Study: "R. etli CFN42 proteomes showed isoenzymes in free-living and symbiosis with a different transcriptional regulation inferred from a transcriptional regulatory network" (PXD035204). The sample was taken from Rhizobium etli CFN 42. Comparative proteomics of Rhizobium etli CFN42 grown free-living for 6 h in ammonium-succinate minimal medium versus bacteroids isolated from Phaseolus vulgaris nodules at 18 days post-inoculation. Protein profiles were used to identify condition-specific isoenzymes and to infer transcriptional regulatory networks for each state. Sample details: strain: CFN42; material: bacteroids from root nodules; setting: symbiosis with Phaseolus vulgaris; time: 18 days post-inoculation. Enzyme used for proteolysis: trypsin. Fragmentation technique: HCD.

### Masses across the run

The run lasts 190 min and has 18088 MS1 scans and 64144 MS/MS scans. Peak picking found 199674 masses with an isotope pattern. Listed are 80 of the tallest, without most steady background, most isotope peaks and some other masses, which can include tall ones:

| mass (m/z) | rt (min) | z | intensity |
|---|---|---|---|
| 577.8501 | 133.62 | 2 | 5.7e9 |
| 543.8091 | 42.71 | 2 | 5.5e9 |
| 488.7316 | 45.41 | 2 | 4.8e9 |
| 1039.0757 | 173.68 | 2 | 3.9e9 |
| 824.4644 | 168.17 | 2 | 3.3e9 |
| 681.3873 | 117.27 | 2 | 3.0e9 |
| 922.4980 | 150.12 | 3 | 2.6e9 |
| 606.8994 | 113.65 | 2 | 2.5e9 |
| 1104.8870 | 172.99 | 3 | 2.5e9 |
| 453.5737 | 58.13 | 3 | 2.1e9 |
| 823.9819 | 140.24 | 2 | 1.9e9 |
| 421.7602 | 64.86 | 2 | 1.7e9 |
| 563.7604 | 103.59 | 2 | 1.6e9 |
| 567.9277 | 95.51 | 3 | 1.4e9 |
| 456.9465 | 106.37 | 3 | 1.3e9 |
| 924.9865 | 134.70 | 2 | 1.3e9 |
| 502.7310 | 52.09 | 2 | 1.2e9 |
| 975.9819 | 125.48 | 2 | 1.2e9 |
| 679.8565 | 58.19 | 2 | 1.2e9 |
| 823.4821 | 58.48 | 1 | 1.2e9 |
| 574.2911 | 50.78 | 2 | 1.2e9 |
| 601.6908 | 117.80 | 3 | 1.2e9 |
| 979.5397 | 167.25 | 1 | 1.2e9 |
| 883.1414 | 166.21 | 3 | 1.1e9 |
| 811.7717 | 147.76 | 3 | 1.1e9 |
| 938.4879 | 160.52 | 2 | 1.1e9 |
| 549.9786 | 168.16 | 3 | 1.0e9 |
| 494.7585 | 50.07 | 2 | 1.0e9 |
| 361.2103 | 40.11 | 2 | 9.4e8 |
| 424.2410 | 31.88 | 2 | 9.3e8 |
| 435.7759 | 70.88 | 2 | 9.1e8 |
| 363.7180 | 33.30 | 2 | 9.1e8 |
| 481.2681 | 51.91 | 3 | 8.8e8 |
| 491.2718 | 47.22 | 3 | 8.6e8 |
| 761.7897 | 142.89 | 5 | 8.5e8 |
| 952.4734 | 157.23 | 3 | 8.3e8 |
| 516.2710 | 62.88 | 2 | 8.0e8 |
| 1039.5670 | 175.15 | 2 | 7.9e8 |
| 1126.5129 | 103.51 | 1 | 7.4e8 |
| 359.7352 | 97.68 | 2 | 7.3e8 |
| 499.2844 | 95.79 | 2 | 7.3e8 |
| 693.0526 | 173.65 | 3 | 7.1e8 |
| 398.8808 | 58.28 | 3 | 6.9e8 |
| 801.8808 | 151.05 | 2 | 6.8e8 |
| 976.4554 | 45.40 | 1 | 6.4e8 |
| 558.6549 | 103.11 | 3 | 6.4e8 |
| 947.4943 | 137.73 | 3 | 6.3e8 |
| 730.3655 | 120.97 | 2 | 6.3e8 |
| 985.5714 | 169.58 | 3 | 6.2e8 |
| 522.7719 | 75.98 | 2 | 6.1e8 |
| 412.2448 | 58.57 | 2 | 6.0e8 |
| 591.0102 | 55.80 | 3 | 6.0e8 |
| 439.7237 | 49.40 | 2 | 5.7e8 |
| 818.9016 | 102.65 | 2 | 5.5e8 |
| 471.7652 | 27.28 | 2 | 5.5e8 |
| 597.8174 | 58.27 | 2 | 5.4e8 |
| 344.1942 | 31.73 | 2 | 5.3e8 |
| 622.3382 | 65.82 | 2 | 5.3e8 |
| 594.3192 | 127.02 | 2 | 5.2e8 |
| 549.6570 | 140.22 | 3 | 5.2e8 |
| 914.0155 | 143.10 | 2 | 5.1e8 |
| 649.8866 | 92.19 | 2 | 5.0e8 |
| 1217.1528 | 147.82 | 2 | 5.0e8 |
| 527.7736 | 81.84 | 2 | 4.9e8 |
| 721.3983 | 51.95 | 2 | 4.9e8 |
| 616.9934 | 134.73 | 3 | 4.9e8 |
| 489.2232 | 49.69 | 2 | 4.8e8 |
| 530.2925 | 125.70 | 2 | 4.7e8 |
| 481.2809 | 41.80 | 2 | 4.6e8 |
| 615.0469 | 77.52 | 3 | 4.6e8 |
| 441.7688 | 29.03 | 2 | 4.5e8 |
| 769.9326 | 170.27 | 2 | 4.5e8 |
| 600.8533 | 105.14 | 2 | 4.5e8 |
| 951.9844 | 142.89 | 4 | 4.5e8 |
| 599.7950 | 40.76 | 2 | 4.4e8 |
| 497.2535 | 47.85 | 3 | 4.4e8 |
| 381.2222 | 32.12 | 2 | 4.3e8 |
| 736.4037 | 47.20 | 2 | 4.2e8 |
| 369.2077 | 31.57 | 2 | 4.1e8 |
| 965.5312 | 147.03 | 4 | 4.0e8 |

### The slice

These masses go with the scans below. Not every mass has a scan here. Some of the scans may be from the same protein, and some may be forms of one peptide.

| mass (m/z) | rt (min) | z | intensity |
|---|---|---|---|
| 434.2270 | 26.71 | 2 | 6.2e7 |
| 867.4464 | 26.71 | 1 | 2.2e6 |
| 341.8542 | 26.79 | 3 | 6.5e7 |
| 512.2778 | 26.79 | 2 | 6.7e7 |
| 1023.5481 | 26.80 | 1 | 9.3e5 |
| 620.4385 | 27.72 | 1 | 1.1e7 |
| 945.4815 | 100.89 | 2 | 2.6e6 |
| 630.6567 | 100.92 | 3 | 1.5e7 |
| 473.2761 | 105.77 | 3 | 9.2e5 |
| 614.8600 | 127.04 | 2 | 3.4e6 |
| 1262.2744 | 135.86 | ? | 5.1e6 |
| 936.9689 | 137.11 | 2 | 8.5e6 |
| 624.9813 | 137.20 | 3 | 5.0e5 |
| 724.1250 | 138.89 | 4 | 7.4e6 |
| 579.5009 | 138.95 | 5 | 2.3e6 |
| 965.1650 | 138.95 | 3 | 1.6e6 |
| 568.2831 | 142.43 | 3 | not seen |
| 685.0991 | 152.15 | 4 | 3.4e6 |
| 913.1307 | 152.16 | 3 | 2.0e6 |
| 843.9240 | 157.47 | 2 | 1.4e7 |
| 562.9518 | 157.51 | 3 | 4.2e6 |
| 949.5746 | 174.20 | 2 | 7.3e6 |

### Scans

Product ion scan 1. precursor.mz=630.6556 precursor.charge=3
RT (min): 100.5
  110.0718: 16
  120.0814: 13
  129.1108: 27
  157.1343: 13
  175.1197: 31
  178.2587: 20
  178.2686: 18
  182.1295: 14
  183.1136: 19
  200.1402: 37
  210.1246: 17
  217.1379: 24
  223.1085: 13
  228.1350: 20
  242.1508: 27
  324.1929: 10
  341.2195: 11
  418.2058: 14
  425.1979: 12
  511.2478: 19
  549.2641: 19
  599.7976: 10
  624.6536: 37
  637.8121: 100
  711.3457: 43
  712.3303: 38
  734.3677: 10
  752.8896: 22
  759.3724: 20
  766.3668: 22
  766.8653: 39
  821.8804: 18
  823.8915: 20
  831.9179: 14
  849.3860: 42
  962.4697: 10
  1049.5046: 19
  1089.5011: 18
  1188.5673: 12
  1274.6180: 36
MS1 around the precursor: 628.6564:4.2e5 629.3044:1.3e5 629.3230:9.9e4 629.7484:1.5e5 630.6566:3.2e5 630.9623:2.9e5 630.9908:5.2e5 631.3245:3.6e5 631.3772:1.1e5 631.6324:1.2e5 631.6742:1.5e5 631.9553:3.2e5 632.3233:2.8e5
Peptide candidates:
- QVIQFPQSIHYSSAER	0.99
Annotated peaks: immonium H at 110.0718; immonium F at 120.0814; y1 at 175.1197; a2 at 200.1402; b2-H2O at 210.1246; y4-NH3²⁺ at 223.1085; b2 at 228.1350; internal IQ at 242.1508; b3-NH3 at 324.1929; b3 at 341.2195; y7²⁺ at 425.1979; y5 at 549.2641; prec-H2O³⁺ at 624.6536; y11²⁺ at 637.8121; y12²⁺ at 711.3457; y6 at 712.3303; y13-H2O²⁺ at 766.3668; y13-NH3²⁺ at 766.8653; y14²⁺ at 831.9179; y7 at 849.3860; y8 at 962.4697; y9 at 1049.5046; y11 at 1274.6180

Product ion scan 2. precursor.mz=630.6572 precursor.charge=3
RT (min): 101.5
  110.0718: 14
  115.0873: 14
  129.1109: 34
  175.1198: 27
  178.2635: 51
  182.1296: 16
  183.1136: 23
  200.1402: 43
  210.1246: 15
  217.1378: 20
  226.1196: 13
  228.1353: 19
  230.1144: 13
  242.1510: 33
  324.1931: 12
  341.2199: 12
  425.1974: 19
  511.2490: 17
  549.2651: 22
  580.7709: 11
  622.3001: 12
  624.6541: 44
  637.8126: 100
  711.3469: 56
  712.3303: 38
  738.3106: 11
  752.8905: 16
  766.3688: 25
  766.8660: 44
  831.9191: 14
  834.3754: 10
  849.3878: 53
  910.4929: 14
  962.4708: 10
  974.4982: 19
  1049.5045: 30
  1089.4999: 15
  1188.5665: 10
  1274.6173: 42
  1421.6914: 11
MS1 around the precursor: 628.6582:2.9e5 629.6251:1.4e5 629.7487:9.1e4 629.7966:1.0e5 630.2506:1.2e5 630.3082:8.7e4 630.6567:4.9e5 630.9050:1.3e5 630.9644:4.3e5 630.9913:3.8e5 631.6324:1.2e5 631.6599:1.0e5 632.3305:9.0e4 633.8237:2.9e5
Same precursor as scan 1. Recurring here: that scan's y7, y7²⁺, y8, y9, y11, y11²⁺, y12²⁺ and y14²⁺.
Peptide candidates:
- QVIQFPQSIHYSSAER	0.99
Annotated peaks: immonium H at 110.0718; y1 at 175.1198; a2 at 200.1402; b2-H2O at 210.1246; internal PQ at 226.1196; b2 at 228.1353; internal IQ at 242.1510; b3-NH3 at 324.1931; b3 at 341.2199; y7²⁺ at 425.1974; y5 at 549.2651; y10-NH3²⁺ at 580.7709; prec-H2O³⁺ at 624.6541; y11²⁺ at 637.8126; y12²⁺ at 711.3469; y6 at 712.3303; y13-H2O²⁺ at 766.3688; y13-NH3²⁺ at 766.8660; y14²⁺ at 831.9191; y7 at 849.3878; y8 at 962.4708; y9 at 1049.5045; y11 at 1274.6173; y12 at 1421.6914

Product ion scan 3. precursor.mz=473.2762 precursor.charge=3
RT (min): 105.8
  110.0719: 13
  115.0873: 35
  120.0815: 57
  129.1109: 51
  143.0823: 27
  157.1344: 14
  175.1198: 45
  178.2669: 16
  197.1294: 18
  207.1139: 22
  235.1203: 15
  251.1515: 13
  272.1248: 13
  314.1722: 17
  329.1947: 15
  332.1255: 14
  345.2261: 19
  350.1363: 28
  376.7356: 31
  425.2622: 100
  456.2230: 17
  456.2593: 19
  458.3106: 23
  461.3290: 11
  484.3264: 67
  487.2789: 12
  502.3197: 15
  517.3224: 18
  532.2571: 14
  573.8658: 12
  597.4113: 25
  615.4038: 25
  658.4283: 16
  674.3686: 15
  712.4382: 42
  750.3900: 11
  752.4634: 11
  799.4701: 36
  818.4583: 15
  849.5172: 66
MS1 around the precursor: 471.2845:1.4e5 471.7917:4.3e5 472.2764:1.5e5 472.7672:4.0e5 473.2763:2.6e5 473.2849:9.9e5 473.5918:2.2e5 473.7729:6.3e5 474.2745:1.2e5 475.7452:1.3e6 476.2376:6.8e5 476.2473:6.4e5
Peptide candidates:
- LHVHIC(+57.02)SLLLGR	0.99
Annotated peaks: immonium H at 110.0719; y1 at 175.1198; b2 at 251.1515; y3 at 345.2261; y4 at 458.3106; b4 at 487.2789; y6 at 658.4283; y7 at 818.4583

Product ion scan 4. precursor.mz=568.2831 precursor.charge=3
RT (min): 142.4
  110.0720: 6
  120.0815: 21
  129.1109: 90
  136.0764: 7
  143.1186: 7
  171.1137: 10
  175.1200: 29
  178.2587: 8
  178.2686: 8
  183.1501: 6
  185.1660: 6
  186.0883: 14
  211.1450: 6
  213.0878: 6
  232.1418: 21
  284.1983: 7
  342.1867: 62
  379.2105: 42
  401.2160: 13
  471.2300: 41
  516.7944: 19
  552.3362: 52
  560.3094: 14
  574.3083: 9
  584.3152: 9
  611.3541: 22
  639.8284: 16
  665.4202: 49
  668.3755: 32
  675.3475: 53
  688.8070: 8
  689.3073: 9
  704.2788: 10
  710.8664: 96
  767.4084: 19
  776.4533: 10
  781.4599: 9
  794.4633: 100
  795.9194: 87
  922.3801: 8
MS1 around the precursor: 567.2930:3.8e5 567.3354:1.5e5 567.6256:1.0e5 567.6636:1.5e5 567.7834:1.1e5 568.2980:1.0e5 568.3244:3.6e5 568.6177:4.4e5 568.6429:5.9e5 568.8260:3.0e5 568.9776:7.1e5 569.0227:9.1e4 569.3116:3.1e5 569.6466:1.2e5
Peptide candidates:
- LC(+57.02)PDM(+15.99)AFAIGPLPER	0.90
Annotated peaks: immonium F at 120.0815; y1 at 175.1200; y3 at 401.2160; y5 at 611.3541; y6 at 668.3755; b6 at 704.2788; y7 at 781.4599; b8 at 922.3801

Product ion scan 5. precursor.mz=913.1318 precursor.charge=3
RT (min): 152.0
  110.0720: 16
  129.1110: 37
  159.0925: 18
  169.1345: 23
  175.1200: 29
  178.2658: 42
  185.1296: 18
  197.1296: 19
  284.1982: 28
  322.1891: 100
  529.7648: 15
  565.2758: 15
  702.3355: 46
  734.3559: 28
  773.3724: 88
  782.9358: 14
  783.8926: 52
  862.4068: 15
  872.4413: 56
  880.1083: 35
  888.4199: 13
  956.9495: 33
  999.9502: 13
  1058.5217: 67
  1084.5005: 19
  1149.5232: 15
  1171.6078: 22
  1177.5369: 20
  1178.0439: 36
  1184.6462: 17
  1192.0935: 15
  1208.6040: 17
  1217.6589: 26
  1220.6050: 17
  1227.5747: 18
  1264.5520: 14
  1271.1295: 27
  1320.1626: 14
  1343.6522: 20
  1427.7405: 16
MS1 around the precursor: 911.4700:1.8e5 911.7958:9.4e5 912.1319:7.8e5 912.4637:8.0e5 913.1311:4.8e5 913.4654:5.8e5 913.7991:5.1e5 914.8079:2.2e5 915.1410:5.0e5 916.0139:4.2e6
Peptide candidates:
- VPTGPIFIHGGGNFGDIWVAHQDFR	0.99
Annotated peaks: immonium H at 110.0720; immonium W at 159.0925; a2 at 169.1345; y1 at 175.1200; b2 at 197.1296; y2 at 322.1891; y8²⁺ at 529.7648; y4 at 565.2758; y5 at 702.3355; y6 at 773.3724; b16²⁺ at 783.8926; y7 at 872.4413; y24³⁺ at 880.1083; y16²⁺ at 888.4199; y17²⁺ at 956.9495; y8 at 1058.5217; y9 at 1171.6078; y21²⁺ at 1192.0935; b23²⁺ at 1208.6040; y22²⁺ at 1220.6050; y23²⁺ at 1271.1295; y11 at 1343.6522

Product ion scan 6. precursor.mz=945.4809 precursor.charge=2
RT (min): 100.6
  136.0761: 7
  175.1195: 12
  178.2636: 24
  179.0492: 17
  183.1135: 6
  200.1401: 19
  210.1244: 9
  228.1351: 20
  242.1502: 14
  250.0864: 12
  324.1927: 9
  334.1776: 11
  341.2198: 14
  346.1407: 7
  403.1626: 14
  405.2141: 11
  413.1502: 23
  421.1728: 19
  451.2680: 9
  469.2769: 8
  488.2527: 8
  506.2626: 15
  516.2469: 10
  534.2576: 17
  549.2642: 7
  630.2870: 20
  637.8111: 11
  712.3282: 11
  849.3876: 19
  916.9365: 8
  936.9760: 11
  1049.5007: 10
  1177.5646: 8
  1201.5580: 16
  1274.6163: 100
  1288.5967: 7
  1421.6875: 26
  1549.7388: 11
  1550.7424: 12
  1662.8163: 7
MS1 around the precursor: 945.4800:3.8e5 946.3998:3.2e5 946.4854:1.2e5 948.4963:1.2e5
The same neutral mass as scan 1, at another charge and at about the same time. The peaks in common include scan 1's b3, y1, y5, y6, y7, y9, y11 and y11²⁺.
Peptide candidates:
- QVIQFPQSIHYSSAER	0.99
Annotated peaks: immonium Y at 136.0761; y1 at 175.1195; a2 at 200.1401; b2-H2O at 210.1244; b2 at 228.1351; internal IQ at 242.1502; b3-NH3 at 324.1927; b3 at 341.2198; b4-H2O at 451.2680; b4 at 469.2769; y9-H2O²⁺ at 516.2469; y5 at 549.2642; y11²⁺ at 637.8111; y6 at 712.3282; y7 at 849.3876; prec-NH3²⁺ at 936.9760; y9 at 1049.5007; y10 at 1177.5646; y11 at 1274.6163; y12 at 1421.6875; y13 at 1549.7388; y13+i at 1550.7424; y14 at 1662.8163

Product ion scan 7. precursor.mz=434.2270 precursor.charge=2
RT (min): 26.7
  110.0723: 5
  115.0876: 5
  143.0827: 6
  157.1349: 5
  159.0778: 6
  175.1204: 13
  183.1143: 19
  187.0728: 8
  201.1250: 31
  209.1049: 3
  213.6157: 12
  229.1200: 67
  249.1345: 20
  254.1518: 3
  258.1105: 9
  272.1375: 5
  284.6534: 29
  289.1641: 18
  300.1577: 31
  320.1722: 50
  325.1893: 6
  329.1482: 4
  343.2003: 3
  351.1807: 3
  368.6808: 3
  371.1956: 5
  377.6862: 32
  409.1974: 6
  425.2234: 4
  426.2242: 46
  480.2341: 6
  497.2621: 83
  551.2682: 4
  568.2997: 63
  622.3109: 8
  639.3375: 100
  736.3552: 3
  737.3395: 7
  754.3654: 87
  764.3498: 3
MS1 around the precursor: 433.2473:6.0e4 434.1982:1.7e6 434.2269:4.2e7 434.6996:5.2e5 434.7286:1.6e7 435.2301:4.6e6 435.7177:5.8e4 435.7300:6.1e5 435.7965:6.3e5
Peptide candidates:
- LDAAAHNR	0.99
Annotated peaks: immonium H at 110.0723; internal AA-CO at 115.0876; internal AA at 143.0827; internal DA-CO at 159.0778; y1 at 175.1204; internal DA at 187.0728; a2 at 201.1250; internal AH at 209.1049; b2 at 229.1200; y4²⁺ at 249.1345; internal DAA at 258.1105; y2-NH3 at 272.1375; y5²⁺ at 284.6534; y2 at 289.1641; b3 at 300.1577; y6²⁺ at 320.1722; internal DAAA at 329.1482; a4 at 343.2003; internal AAAH at 351.1807; y7-H2O²⁺ at 368.6808; b4 at 371.1956; y7²⁺ at 377.6862; y3-NH3 at 409.1974; prec-H2O²⁺ at 425.2234; y3 at 426.2242; y4-NH3 at 480.2341; y4 at 497.2621; y5-NH3 at 551.2682; y5 at 568.2997; y6-NH3 at 622.3109; y6 at 639.3375; y7-H2O at 736.3552; y7-NH3 at 737.3395; y7 at 754.3654

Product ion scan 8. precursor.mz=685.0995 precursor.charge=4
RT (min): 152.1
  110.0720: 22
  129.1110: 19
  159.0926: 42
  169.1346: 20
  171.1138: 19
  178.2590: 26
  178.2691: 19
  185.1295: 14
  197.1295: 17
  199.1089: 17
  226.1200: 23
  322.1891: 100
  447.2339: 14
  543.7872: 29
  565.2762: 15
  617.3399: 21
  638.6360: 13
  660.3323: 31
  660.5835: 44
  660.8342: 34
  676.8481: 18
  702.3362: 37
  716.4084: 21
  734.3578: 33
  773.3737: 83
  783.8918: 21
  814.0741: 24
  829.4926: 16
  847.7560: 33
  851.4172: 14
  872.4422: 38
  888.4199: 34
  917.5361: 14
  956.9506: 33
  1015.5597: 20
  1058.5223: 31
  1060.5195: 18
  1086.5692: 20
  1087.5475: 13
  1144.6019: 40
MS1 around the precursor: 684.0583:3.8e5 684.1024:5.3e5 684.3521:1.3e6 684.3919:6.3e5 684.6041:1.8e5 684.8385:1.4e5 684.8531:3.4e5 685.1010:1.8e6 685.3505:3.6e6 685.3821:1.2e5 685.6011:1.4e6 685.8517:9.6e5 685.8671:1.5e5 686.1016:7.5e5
Same neutral mass as scan 5, at another charge and at about the same time. Recurring here: that scan's y2, y4, y5, y6, y7, y8, y16²⁺ and y17²⁺.
Peptide candidates:
- VPTGPIFIHGGGNFGDIWVAHQDFR	0.90
Annotated peaks: immonium H at 110.0720; immonium W at 159.0926; a2 at 169.1346; internal VA at 171.1138; b2 at 197.1295; internal PT at 199.1089; y2 at 322.1891; y4 at 565.2762; y24⁴⁺ at 660.3323; y24⁴⁺+i at 660.5835; y24⁴⁺+2i at 660.8342; y5 at 702.3362; y6 at 773.3737; b16²⁺ at 783.8918; y22³⁺ at 814.0741; y23³⁺ at 847.7560; y7 at 872.4422; y16²⁺ at 888.4199; y17²⁺ at 956.9506; y8 at 1058.5223

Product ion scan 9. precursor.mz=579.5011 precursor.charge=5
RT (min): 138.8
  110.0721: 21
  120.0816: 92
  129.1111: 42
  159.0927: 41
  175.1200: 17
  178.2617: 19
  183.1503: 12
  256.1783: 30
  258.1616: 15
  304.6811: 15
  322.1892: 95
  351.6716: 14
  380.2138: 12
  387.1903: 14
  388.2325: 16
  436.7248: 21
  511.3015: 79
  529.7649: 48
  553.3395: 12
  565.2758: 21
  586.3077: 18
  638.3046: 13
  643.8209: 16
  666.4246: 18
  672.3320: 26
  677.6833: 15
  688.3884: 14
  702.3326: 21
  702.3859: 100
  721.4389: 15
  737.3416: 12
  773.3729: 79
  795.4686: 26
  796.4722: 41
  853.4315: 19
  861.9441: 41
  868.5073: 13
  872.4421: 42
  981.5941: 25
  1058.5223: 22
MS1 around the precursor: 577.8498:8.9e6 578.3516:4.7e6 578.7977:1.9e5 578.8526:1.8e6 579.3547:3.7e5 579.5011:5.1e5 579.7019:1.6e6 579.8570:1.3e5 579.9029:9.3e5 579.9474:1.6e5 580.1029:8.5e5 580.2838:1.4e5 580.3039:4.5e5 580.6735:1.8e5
Against scan 5, this peptide measures about 156.10 Da heavier. Shared peaks include scan 5's y1, y2, y4, y5, y6, y7, y8 and y8²⁺. Shifted by that mass, divided by the ion's charge: scan 5's b16²⁺ to 861.9441 (b17²⁺ here).
Peptide candidates:
- RVPTGPIFIHGGGNFGDIWVAHQDFR	0.99
Annotated peaks: immonium H at 110.0721; immonium F at 120.0816; immonium W at 159.0927; y1 at 175.1200; b2 at 256.1783; b6²⁺ at 304.6811; y2 at 322.1892; y5²⁺ at 351.6716; y6²⁺ at 387.1903; y7²⁺ at 436.7248; b5 at 511.3015; y8²⁺ at 529.7649; y4 at 565.2758; y9²⁺ at 586.3077; y17³⁺ at 638.3046; y10²⁺ at 643.8209; y11²⁺ at 672.3320; y5 at 702.3326; b14²⁺ at 702.3859; b7 at 721.4389; y6 at 773.3729; b17-NH3²⁺ at 853.4315; b17²⁺ at 861.9441; b8 at 868.5073; y7 at 872.4421; b9 at 981.5941; y8 at 1058.5223

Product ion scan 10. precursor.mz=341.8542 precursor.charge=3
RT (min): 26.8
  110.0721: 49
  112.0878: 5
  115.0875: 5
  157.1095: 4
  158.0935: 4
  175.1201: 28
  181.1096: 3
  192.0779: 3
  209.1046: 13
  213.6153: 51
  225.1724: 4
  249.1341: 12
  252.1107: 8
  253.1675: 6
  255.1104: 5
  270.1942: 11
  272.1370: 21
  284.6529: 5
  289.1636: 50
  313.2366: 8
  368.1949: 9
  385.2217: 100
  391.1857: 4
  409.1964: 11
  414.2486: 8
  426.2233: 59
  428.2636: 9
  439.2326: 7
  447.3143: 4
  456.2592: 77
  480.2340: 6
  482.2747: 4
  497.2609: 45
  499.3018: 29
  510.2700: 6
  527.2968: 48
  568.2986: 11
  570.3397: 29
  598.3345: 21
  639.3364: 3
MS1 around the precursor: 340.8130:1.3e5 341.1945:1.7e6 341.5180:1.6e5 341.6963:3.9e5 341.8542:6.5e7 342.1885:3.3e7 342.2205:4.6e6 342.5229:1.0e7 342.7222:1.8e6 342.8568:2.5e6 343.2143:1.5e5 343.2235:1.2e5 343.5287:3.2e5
Against scan 7, this peptide measures about 156.10 Da heavier. Shared peaks include that scan's y1, y2, y3, y4, y4²⁺, y5, y5²⁺ and y6. Shifted by that mass: scan 7's b2 to 385.2217 (b3 here), b3 to 456.2592 (b4 here), b4 to 527.2968 (b5 here).
Peptide candidates:
- RLDAAAHNR	0.99
Annotated peaks: immonium H at 110.0721; immonium R-NH3 at 112.0878; y1-H2O at 157.1095; y1-NH3 at 158.0935; y1 at 175.1201; internal AH-CO at 181.1096; internal AH at 209.1046; y3²⁺ at 213.6153; y4²⁺ at 249.1341; internal HN at 252.1107; b2-NH3 at 253.1675; b2 at 270.1942; y2-NH3 at 272.1370; y5²⁺ at 284.6529; y2 at 289.1636; b3 at 385.2217; y3-NH3 at 409.1964; y3 at 426.2233; a4 at 428.2636; b4-NH3 at 439.2326; b4 at 456.2592; y4-NH3 at 480.2340; y4 at 497.2609; a5 at 499.3018; b5-NH3 at 510.2700; b5 at 527.2968; y5 at 568.2986; a6 at 570.3397; b6 at 598.3345; y6 at 639.3364

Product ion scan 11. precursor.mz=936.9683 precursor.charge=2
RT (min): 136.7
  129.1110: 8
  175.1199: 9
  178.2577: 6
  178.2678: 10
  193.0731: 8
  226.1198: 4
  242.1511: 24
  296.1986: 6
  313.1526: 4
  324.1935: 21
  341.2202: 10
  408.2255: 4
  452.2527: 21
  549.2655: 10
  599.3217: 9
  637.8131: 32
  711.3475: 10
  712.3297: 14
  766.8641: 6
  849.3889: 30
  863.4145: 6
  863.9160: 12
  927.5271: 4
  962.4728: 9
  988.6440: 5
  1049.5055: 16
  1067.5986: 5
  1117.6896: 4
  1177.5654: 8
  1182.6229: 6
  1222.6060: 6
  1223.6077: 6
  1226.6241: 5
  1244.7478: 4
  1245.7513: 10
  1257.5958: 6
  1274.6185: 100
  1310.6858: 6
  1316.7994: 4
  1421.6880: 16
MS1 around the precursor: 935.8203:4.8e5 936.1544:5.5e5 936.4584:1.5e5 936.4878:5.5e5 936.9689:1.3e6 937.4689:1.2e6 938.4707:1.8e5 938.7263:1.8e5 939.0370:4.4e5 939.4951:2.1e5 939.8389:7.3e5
Relative to scan 1, this peptide measures about 17.02 Da lighter. Shared peaks include scan 1's y5, y6, y7, y8, y9, y11, y11²⁺ and y12²⁺. Moved by the same mass: that scan's b3 to 324.1935.
Peptide candidates:
- (-17.03)-QVIQFPQSIHYSSAER	0.99
Annotated peaks: y1 at 175.1199; internal PQ at 226.1198; internal IQ at 242.1511; a3 at 296.1986; internal PQS at 313.1526; b3 at 324.1935; internal VIQ at 341.2202; b4 at 452.2527; y5 at 549.2655; b5 at 599.3217; y11²⁺ at 637.8131; y12²⁺ at 711.3475; y6 at 712.3297; y13-NH3²⁺ at 766.8641; y7 at 849.3889; y8 at 962.4728; y9 at 1049.5055; y10 at 1177.5654; y11-NH3 at 1257.5958; y11 at 1274.6185; y12 at 1421.6880

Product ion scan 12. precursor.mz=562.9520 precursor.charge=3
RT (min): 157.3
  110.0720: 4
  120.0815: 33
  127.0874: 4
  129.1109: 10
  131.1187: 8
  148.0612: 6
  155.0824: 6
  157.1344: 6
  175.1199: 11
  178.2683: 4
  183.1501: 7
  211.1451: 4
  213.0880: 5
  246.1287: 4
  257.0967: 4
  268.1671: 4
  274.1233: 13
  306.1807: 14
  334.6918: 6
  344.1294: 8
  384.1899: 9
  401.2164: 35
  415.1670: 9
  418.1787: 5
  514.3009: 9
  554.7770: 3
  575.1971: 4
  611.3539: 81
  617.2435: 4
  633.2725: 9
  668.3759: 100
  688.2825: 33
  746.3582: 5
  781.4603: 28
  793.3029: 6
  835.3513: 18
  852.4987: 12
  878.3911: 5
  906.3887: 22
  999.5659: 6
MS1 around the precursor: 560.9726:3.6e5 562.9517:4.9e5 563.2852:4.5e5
Against scan 4, the neutral mass is about 15.99 Da lighter. The peaks in common include that scan's y1, y3, y5, y6 and y7. Moved by the same mass: scan 4's b6 to 688.2825, b8 to 906.3887.
Peptide candidates:
- LC(+57.02)PDMAFAIGPLPER	0.99
Annotated peaks: immonium F at 120.0815; internal GP-CO at 127.0874; internal GP at 155.0824; y1 at 175.1199; internal PL-CO at 183.1501; internal PL at 211.1451; internal PD at 213.0880; a2 at 246.1287; internal IGP at 268.1671; b2 at 274.1233; y5²⁺ at 306.1807; y6²⁺ at 334.6918; internal PDM at 344.1294; y3-NH3 at 384.1899; y3 at 401.2164; internal PDMA at 415.1670; y4 at 514.3009; y5 at 611.3539; b5 at 617.2435; internal PDMAFA at 633.2725; y6 at 668.3759; b6 at 688.2825; y7 at 781.4603; b7 at 835.3513; y8 at 852.4987; a8 at 878.3911; b8 at 906.3887; y9 at 999.5659

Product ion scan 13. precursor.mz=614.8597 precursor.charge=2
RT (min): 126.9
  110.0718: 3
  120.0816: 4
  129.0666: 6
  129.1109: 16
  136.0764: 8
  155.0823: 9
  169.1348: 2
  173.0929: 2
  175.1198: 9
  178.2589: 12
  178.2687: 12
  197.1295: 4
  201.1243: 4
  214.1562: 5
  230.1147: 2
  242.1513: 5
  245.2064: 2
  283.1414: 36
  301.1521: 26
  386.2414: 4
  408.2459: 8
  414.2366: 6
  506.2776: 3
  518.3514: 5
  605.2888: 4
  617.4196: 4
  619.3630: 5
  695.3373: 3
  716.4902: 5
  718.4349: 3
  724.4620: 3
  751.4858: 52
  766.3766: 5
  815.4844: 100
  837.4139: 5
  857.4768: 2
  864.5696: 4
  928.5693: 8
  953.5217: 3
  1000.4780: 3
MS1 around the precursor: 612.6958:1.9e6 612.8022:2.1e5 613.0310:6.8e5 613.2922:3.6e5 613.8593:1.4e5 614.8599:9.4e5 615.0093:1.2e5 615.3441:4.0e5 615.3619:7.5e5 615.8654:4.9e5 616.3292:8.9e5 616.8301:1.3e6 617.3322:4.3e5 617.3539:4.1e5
Peptide candidates:
- ATQIPVLAM(+15.99)LR	0.99
Annotated peaks: b2-H2O at 155.0823; internal PV-CO at 169.1348; b2 at 173.0929; y1 at 175.1198; internal PV at 197.1295; internal QI-CO at 214.1562; internal TQ at 230.1147; internal QI at 242.1513; b3-H2O at 283.1414; b3 at 301.1521; a4 at 386.2414; y7²⁺ at 408.2459; b4 at 414.2366; y4 at 506.2776; y5 at 619.3630; y6 at 718.4349; y7-CH4SO at 751.4858; y7 at 815.4844; y8-CH4SO at 864.5696; y8 at 928.5693
Likely interfering peptide: DLYAAYLEDR, 2+, precursor 614.80. Ions: y5 at 695.3373; y6 at 766.3766; y7 at 837.4139; y8 at 1000.4780

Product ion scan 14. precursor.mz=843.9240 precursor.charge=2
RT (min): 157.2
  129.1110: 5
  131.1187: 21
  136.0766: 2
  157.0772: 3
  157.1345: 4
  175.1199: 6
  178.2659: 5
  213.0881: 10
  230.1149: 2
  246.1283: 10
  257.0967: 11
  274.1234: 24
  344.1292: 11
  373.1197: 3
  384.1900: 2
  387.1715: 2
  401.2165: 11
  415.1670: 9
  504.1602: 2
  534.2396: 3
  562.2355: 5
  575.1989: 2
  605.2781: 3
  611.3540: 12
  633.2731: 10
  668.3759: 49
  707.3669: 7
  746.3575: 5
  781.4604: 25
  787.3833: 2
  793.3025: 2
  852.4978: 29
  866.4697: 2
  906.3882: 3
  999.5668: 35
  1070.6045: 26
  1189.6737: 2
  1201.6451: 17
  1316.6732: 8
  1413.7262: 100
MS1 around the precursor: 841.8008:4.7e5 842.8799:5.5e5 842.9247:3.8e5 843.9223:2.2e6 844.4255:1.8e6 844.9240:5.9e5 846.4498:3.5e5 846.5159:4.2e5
Same neutral mass as scan 12, in a different charge state and at about the same time. Shared peaks include scan 12's b8, y1, y3, y5, y6, y7, y8 and y9.
Peptide candidates:
- LC(+57.02)PDMAFAIGPLPER	0.99
Annotated peaks: y1 at 175.1199; internal PD at 213.0881; a2 at 246.1283; b2 at 274.1234; internal PDM at 344.1292; internal C(+57.02)PD at 373.1197; y3-NH3 at 384.1900; y3 at 401.2165; internal PDMA at 415.1670; internal C(+57.02)PDM at 504.1602; internal PDMAF at 562.2355; y5 at 611.3540; internal PDMAFA at 633.2731; y6 at 668.3759; y13²⁺ at 707.3669; y7 at 781.4604; y14²⁺ at 787.3833; y8 at 852.4978; b8 at 906.3882; y9 at 999.5668; y10 at 1070.6045; y11 at 1201.6451; y12 at 1316.6732; y13 at 1413.7262

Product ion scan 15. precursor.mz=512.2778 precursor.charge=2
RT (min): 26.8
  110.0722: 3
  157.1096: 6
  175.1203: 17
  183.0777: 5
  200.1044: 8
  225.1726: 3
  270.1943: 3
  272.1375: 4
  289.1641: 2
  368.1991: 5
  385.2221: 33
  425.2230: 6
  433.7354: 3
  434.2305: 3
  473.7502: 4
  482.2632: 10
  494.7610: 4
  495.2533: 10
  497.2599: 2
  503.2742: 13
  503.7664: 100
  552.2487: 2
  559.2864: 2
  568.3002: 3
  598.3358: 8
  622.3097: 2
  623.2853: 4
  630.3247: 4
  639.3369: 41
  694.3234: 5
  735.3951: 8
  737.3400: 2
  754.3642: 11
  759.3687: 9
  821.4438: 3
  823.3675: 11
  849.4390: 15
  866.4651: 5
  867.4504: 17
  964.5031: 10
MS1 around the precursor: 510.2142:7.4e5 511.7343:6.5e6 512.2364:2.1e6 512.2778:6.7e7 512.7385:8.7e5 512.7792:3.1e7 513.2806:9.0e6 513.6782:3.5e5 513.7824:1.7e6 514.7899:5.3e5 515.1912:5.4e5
Same neutral mass as scan 10, in a different charge state and at about the same time. The peaks in common include that scan's b2, b3, b6, y1, y2, y4, y5 and y6.
Peptide candidates:
- RLDAAAHNR	0.99
Annotated peaks: immonium H at 110.0722; y1-H2O at 157.1096; y1 at 175.1203; b2 at 270.1943; y2-NH3 at 272.1375; y2 at 289.1641; b7²⁺ at 368.1991; b3 at 385.2221; b8²⁺ at 425.2230; y8²⁺ at 434.2305; y4 at 497.2599; prec-H2O²⁺ at 503.2742; prec-NH3²⁺ at 503.7664; y5 at 568.3002; b6 at 598.3358; y6-NH3 at 622.3097; y6 at 639.3369; b7 at 735.3951; y7-NH3 at 737.3400; y7 at 754.3642; a8 at 821.4438; b8 at 849.4390; y8 at 867.4504

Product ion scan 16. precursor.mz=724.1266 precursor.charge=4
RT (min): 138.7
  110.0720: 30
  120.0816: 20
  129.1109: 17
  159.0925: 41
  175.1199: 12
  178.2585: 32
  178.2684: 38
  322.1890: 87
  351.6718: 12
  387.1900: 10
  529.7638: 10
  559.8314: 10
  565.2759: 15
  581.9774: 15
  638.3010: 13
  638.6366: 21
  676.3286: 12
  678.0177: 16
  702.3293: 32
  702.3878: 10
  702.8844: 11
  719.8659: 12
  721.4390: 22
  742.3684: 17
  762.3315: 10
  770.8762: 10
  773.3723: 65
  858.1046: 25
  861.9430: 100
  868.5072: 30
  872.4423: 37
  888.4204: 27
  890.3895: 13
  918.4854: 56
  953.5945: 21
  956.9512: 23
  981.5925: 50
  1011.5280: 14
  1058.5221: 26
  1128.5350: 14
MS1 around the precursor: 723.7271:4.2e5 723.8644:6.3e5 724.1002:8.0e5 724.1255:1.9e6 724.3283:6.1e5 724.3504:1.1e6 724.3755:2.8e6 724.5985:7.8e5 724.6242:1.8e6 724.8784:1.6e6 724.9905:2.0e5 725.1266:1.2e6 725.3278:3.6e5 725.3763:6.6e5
Same neutral mass as scan 9, in a different charge state and at about the same time. The peaks in common include scan 9's y5, y5²⁺, y6, y6²⁺, y7, y8, y8²⁺ and y17³⁺.
Peptide candidates:
- RVPTGPIFIHGGGNFGDIWVAHQDFR	0.99
Annotated peaks: immonium H at 110.0720; immonium F at 120.0816; immonium W at 159.0925; y1 at 175.1199; y2 at 322.1890; y5²⁺ at 351.6718; y6²⁺ at 387.1900; y8²⁺ at 529.7638; b10²⁺ at 559.8314; y4 at 565.2759; y17³⁺ at 638.3010; y17³⁺+i at 638.6366; y5 at 702.3293; b14²⁺ at 702.3878; b14²⁺+i at 702.8844; prec-NH3⁴⁺ at 719.8659; b7 at 721.4390; y6 at 773.3723; b24³⁺ at 858.1046; b17²⁺ at 861.9430; b8 at 868.5072; y7 at 872.4423; y16²⁺ at 888.4204; b18²⁺ at 918.4854; a9 at 953.5945; y17²⁺ at 956.9512; b9 at 981.5925; b19²⁺ at 1011.5280; y8 at 1058.5221

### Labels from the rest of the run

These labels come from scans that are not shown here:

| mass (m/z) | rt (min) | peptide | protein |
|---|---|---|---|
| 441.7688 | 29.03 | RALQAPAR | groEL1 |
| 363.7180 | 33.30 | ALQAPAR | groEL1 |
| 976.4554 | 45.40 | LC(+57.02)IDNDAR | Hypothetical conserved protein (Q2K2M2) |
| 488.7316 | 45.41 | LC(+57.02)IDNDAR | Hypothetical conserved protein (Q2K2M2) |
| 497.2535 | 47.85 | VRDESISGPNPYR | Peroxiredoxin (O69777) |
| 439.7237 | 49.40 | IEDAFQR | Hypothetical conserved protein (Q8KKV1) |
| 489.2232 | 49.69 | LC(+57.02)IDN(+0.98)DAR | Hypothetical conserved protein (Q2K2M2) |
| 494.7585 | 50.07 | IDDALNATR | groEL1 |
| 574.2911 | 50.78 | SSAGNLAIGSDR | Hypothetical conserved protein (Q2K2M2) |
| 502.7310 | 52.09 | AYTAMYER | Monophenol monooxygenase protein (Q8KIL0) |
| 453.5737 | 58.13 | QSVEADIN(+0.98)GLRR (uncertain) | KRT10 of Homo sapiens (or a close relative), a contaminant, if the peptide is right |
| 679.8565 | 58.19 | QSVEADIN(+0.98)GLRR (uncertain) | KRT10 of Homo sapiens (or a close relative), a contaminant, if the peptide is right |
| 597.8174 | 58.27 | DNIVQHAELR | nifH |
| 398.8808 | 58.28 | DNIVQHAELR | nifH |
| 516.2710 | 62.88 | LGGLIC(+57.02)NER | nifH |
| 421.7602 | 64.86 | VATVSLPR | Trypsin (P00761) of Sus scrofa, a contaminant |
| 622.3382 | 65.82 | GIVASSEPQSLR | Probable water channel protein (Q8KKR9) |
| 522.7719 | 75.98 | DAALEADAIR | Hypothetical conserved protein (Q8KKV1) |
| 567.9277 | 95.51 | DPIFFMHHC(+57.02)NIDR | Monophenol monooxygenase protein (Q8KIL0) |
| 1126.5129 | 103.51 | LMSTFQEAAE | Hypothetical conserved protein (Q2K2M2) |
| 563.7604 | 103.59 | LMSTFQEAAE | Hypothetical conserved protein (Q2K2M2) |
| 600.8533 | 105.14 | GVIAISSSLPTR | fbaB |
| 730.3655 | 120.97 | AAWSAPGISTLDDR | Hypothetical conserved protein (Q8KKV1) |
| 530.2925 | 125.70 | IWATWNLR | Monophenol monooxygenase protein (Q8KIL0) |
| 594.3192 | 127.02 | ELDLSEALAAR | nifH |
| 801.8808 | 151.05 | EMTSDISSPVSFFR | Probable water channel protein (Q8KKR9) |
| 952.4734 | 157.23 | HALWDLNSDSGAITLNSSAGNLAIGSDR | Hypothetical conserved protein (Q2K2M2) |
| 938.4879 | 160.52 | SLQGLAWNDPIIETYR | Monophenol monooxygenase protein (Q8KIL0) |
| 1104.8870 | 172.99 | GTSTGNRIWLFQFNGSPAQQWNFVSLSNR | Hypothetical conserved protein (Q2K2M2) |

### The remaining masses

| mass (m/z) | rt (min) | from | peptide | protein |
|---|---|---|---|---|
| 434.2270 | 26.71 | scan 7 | LDAAAHNR | pssK |
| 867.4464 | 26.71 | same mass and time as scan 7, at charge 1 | LDAAAHNR | pssK |
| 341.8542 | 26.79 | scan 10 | RLDAAAHNR | pssK |
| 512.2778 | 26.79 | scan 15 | RLDAAAHNR | pssK |
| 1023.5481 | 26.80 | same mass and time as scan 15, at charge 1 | RLDAAAHNR | pssK |
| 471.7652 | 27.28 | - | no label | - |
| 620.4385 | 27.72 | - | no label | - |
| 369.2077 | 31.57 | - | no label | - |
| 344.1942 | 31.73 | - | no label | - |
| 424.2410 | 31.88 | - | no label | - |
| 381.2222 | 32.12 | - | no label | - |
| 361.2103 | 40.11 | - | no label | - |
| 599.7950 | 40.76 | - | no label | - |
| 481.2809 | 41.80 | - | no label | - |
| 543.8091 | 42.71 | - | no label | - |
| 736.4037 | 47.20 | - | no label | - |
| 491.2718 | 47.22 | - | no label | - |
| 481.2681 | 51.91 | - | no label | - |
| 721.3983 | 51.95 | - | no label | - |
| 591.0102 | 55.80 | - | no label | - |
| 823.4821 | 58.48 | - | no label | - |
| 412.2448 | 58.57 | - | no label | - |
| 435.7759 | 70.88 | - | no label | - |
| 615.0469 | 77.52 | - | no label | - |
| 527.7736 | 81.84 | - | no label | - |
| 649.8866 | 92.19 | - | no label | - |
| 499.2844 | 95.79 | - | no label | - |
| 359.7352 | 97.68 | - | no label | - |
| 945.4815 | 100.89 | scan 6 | QVIQFPQSIHYSSAER | pssK |
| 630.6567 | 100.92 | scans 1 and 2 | QVIQFPQSIHYSSAER | pssK |
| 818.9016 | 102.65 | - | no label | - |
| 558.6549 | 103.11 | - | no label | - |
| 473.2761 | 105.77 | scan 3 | LHVHIC(+57.02)SLLLGR | pssK |
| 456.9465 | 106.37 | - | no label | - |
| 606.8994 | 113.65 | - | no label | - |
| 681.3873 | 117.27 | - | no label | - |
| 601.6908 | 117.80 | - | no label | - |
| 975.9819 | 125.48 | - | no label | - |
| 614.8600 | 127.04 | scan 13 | ATQIPVLAM(+15.99)LR | pssK |
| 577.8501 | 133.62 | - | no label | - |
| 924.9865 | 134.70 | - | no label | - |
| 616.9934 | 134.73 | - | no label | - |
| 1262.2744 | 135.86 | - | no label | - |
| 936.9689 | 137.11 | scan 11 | (-17.03)-QVIQFPQSIHYSSAER | pssK |
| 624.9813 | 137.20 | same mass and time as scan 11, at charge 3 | (-17.03)-QVIQFPQSIHYSSAER | pssK |
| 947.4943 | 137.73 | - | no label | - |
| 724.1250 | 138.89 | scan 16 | RVPTGPIFIHGGGNFGDIWVAHQDFR | pssK |
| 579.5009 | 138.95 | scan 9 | RVPTGPIFIHGGGNFGDIWVAHQDFR | pssK |
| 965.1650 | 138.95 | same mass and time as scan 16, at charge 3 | RVPTGPIFIHGGGNFGDIWVAHQDFR | pssK |
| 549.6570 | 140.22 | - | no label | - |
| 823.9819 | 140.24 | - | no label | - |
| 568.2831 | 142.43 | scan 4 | LC(+57.02)PDM(+15.99)AFAIGPLPER | pssK |
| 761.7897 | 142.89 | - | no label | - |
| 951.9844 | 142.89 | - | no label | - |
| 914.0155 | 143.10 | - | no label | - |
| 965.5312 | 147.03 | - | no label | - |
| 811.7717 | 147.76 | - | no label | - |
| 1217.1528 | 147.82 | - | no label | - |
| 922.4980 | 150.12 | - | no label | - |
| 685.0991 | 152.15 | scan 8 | VPTGPIFIHGGGNFGDIWVAHQDFR | pssK |
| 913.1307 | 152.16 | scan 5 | VPTGPIFIHGGGNFGDIWVAHQDFR | pssK |
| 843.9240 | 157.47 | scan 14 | LC(+57.02)PDMAFAIGPLPER | pssK |
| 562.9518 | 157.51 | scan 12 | LC(+57.02)PDMAFAIGPLPER | pssK |
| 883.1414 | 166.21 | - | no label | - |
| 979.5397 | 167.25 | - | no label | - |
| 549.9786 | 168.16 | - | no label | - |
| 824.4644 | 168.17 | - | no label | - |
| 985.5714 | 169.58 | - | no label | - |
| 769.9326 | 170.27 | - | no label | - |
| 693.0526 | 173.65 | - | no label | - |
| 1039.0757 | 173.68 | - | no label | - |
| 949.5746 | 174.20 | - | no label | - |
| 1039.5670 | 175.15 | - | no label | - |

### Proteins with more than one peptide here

- Scans 1, 2, 3, 4, 5, 6, 7, 8, 9, 10, 11, 12, 13, 14, 15 and 16: 8 peptides of Exopolysaccharide polymerization protein (pssK, Q2K5A5). These scans cover residues 80-105, 116-131, 168-193, 247-255 and 274-285 of its 343 residues.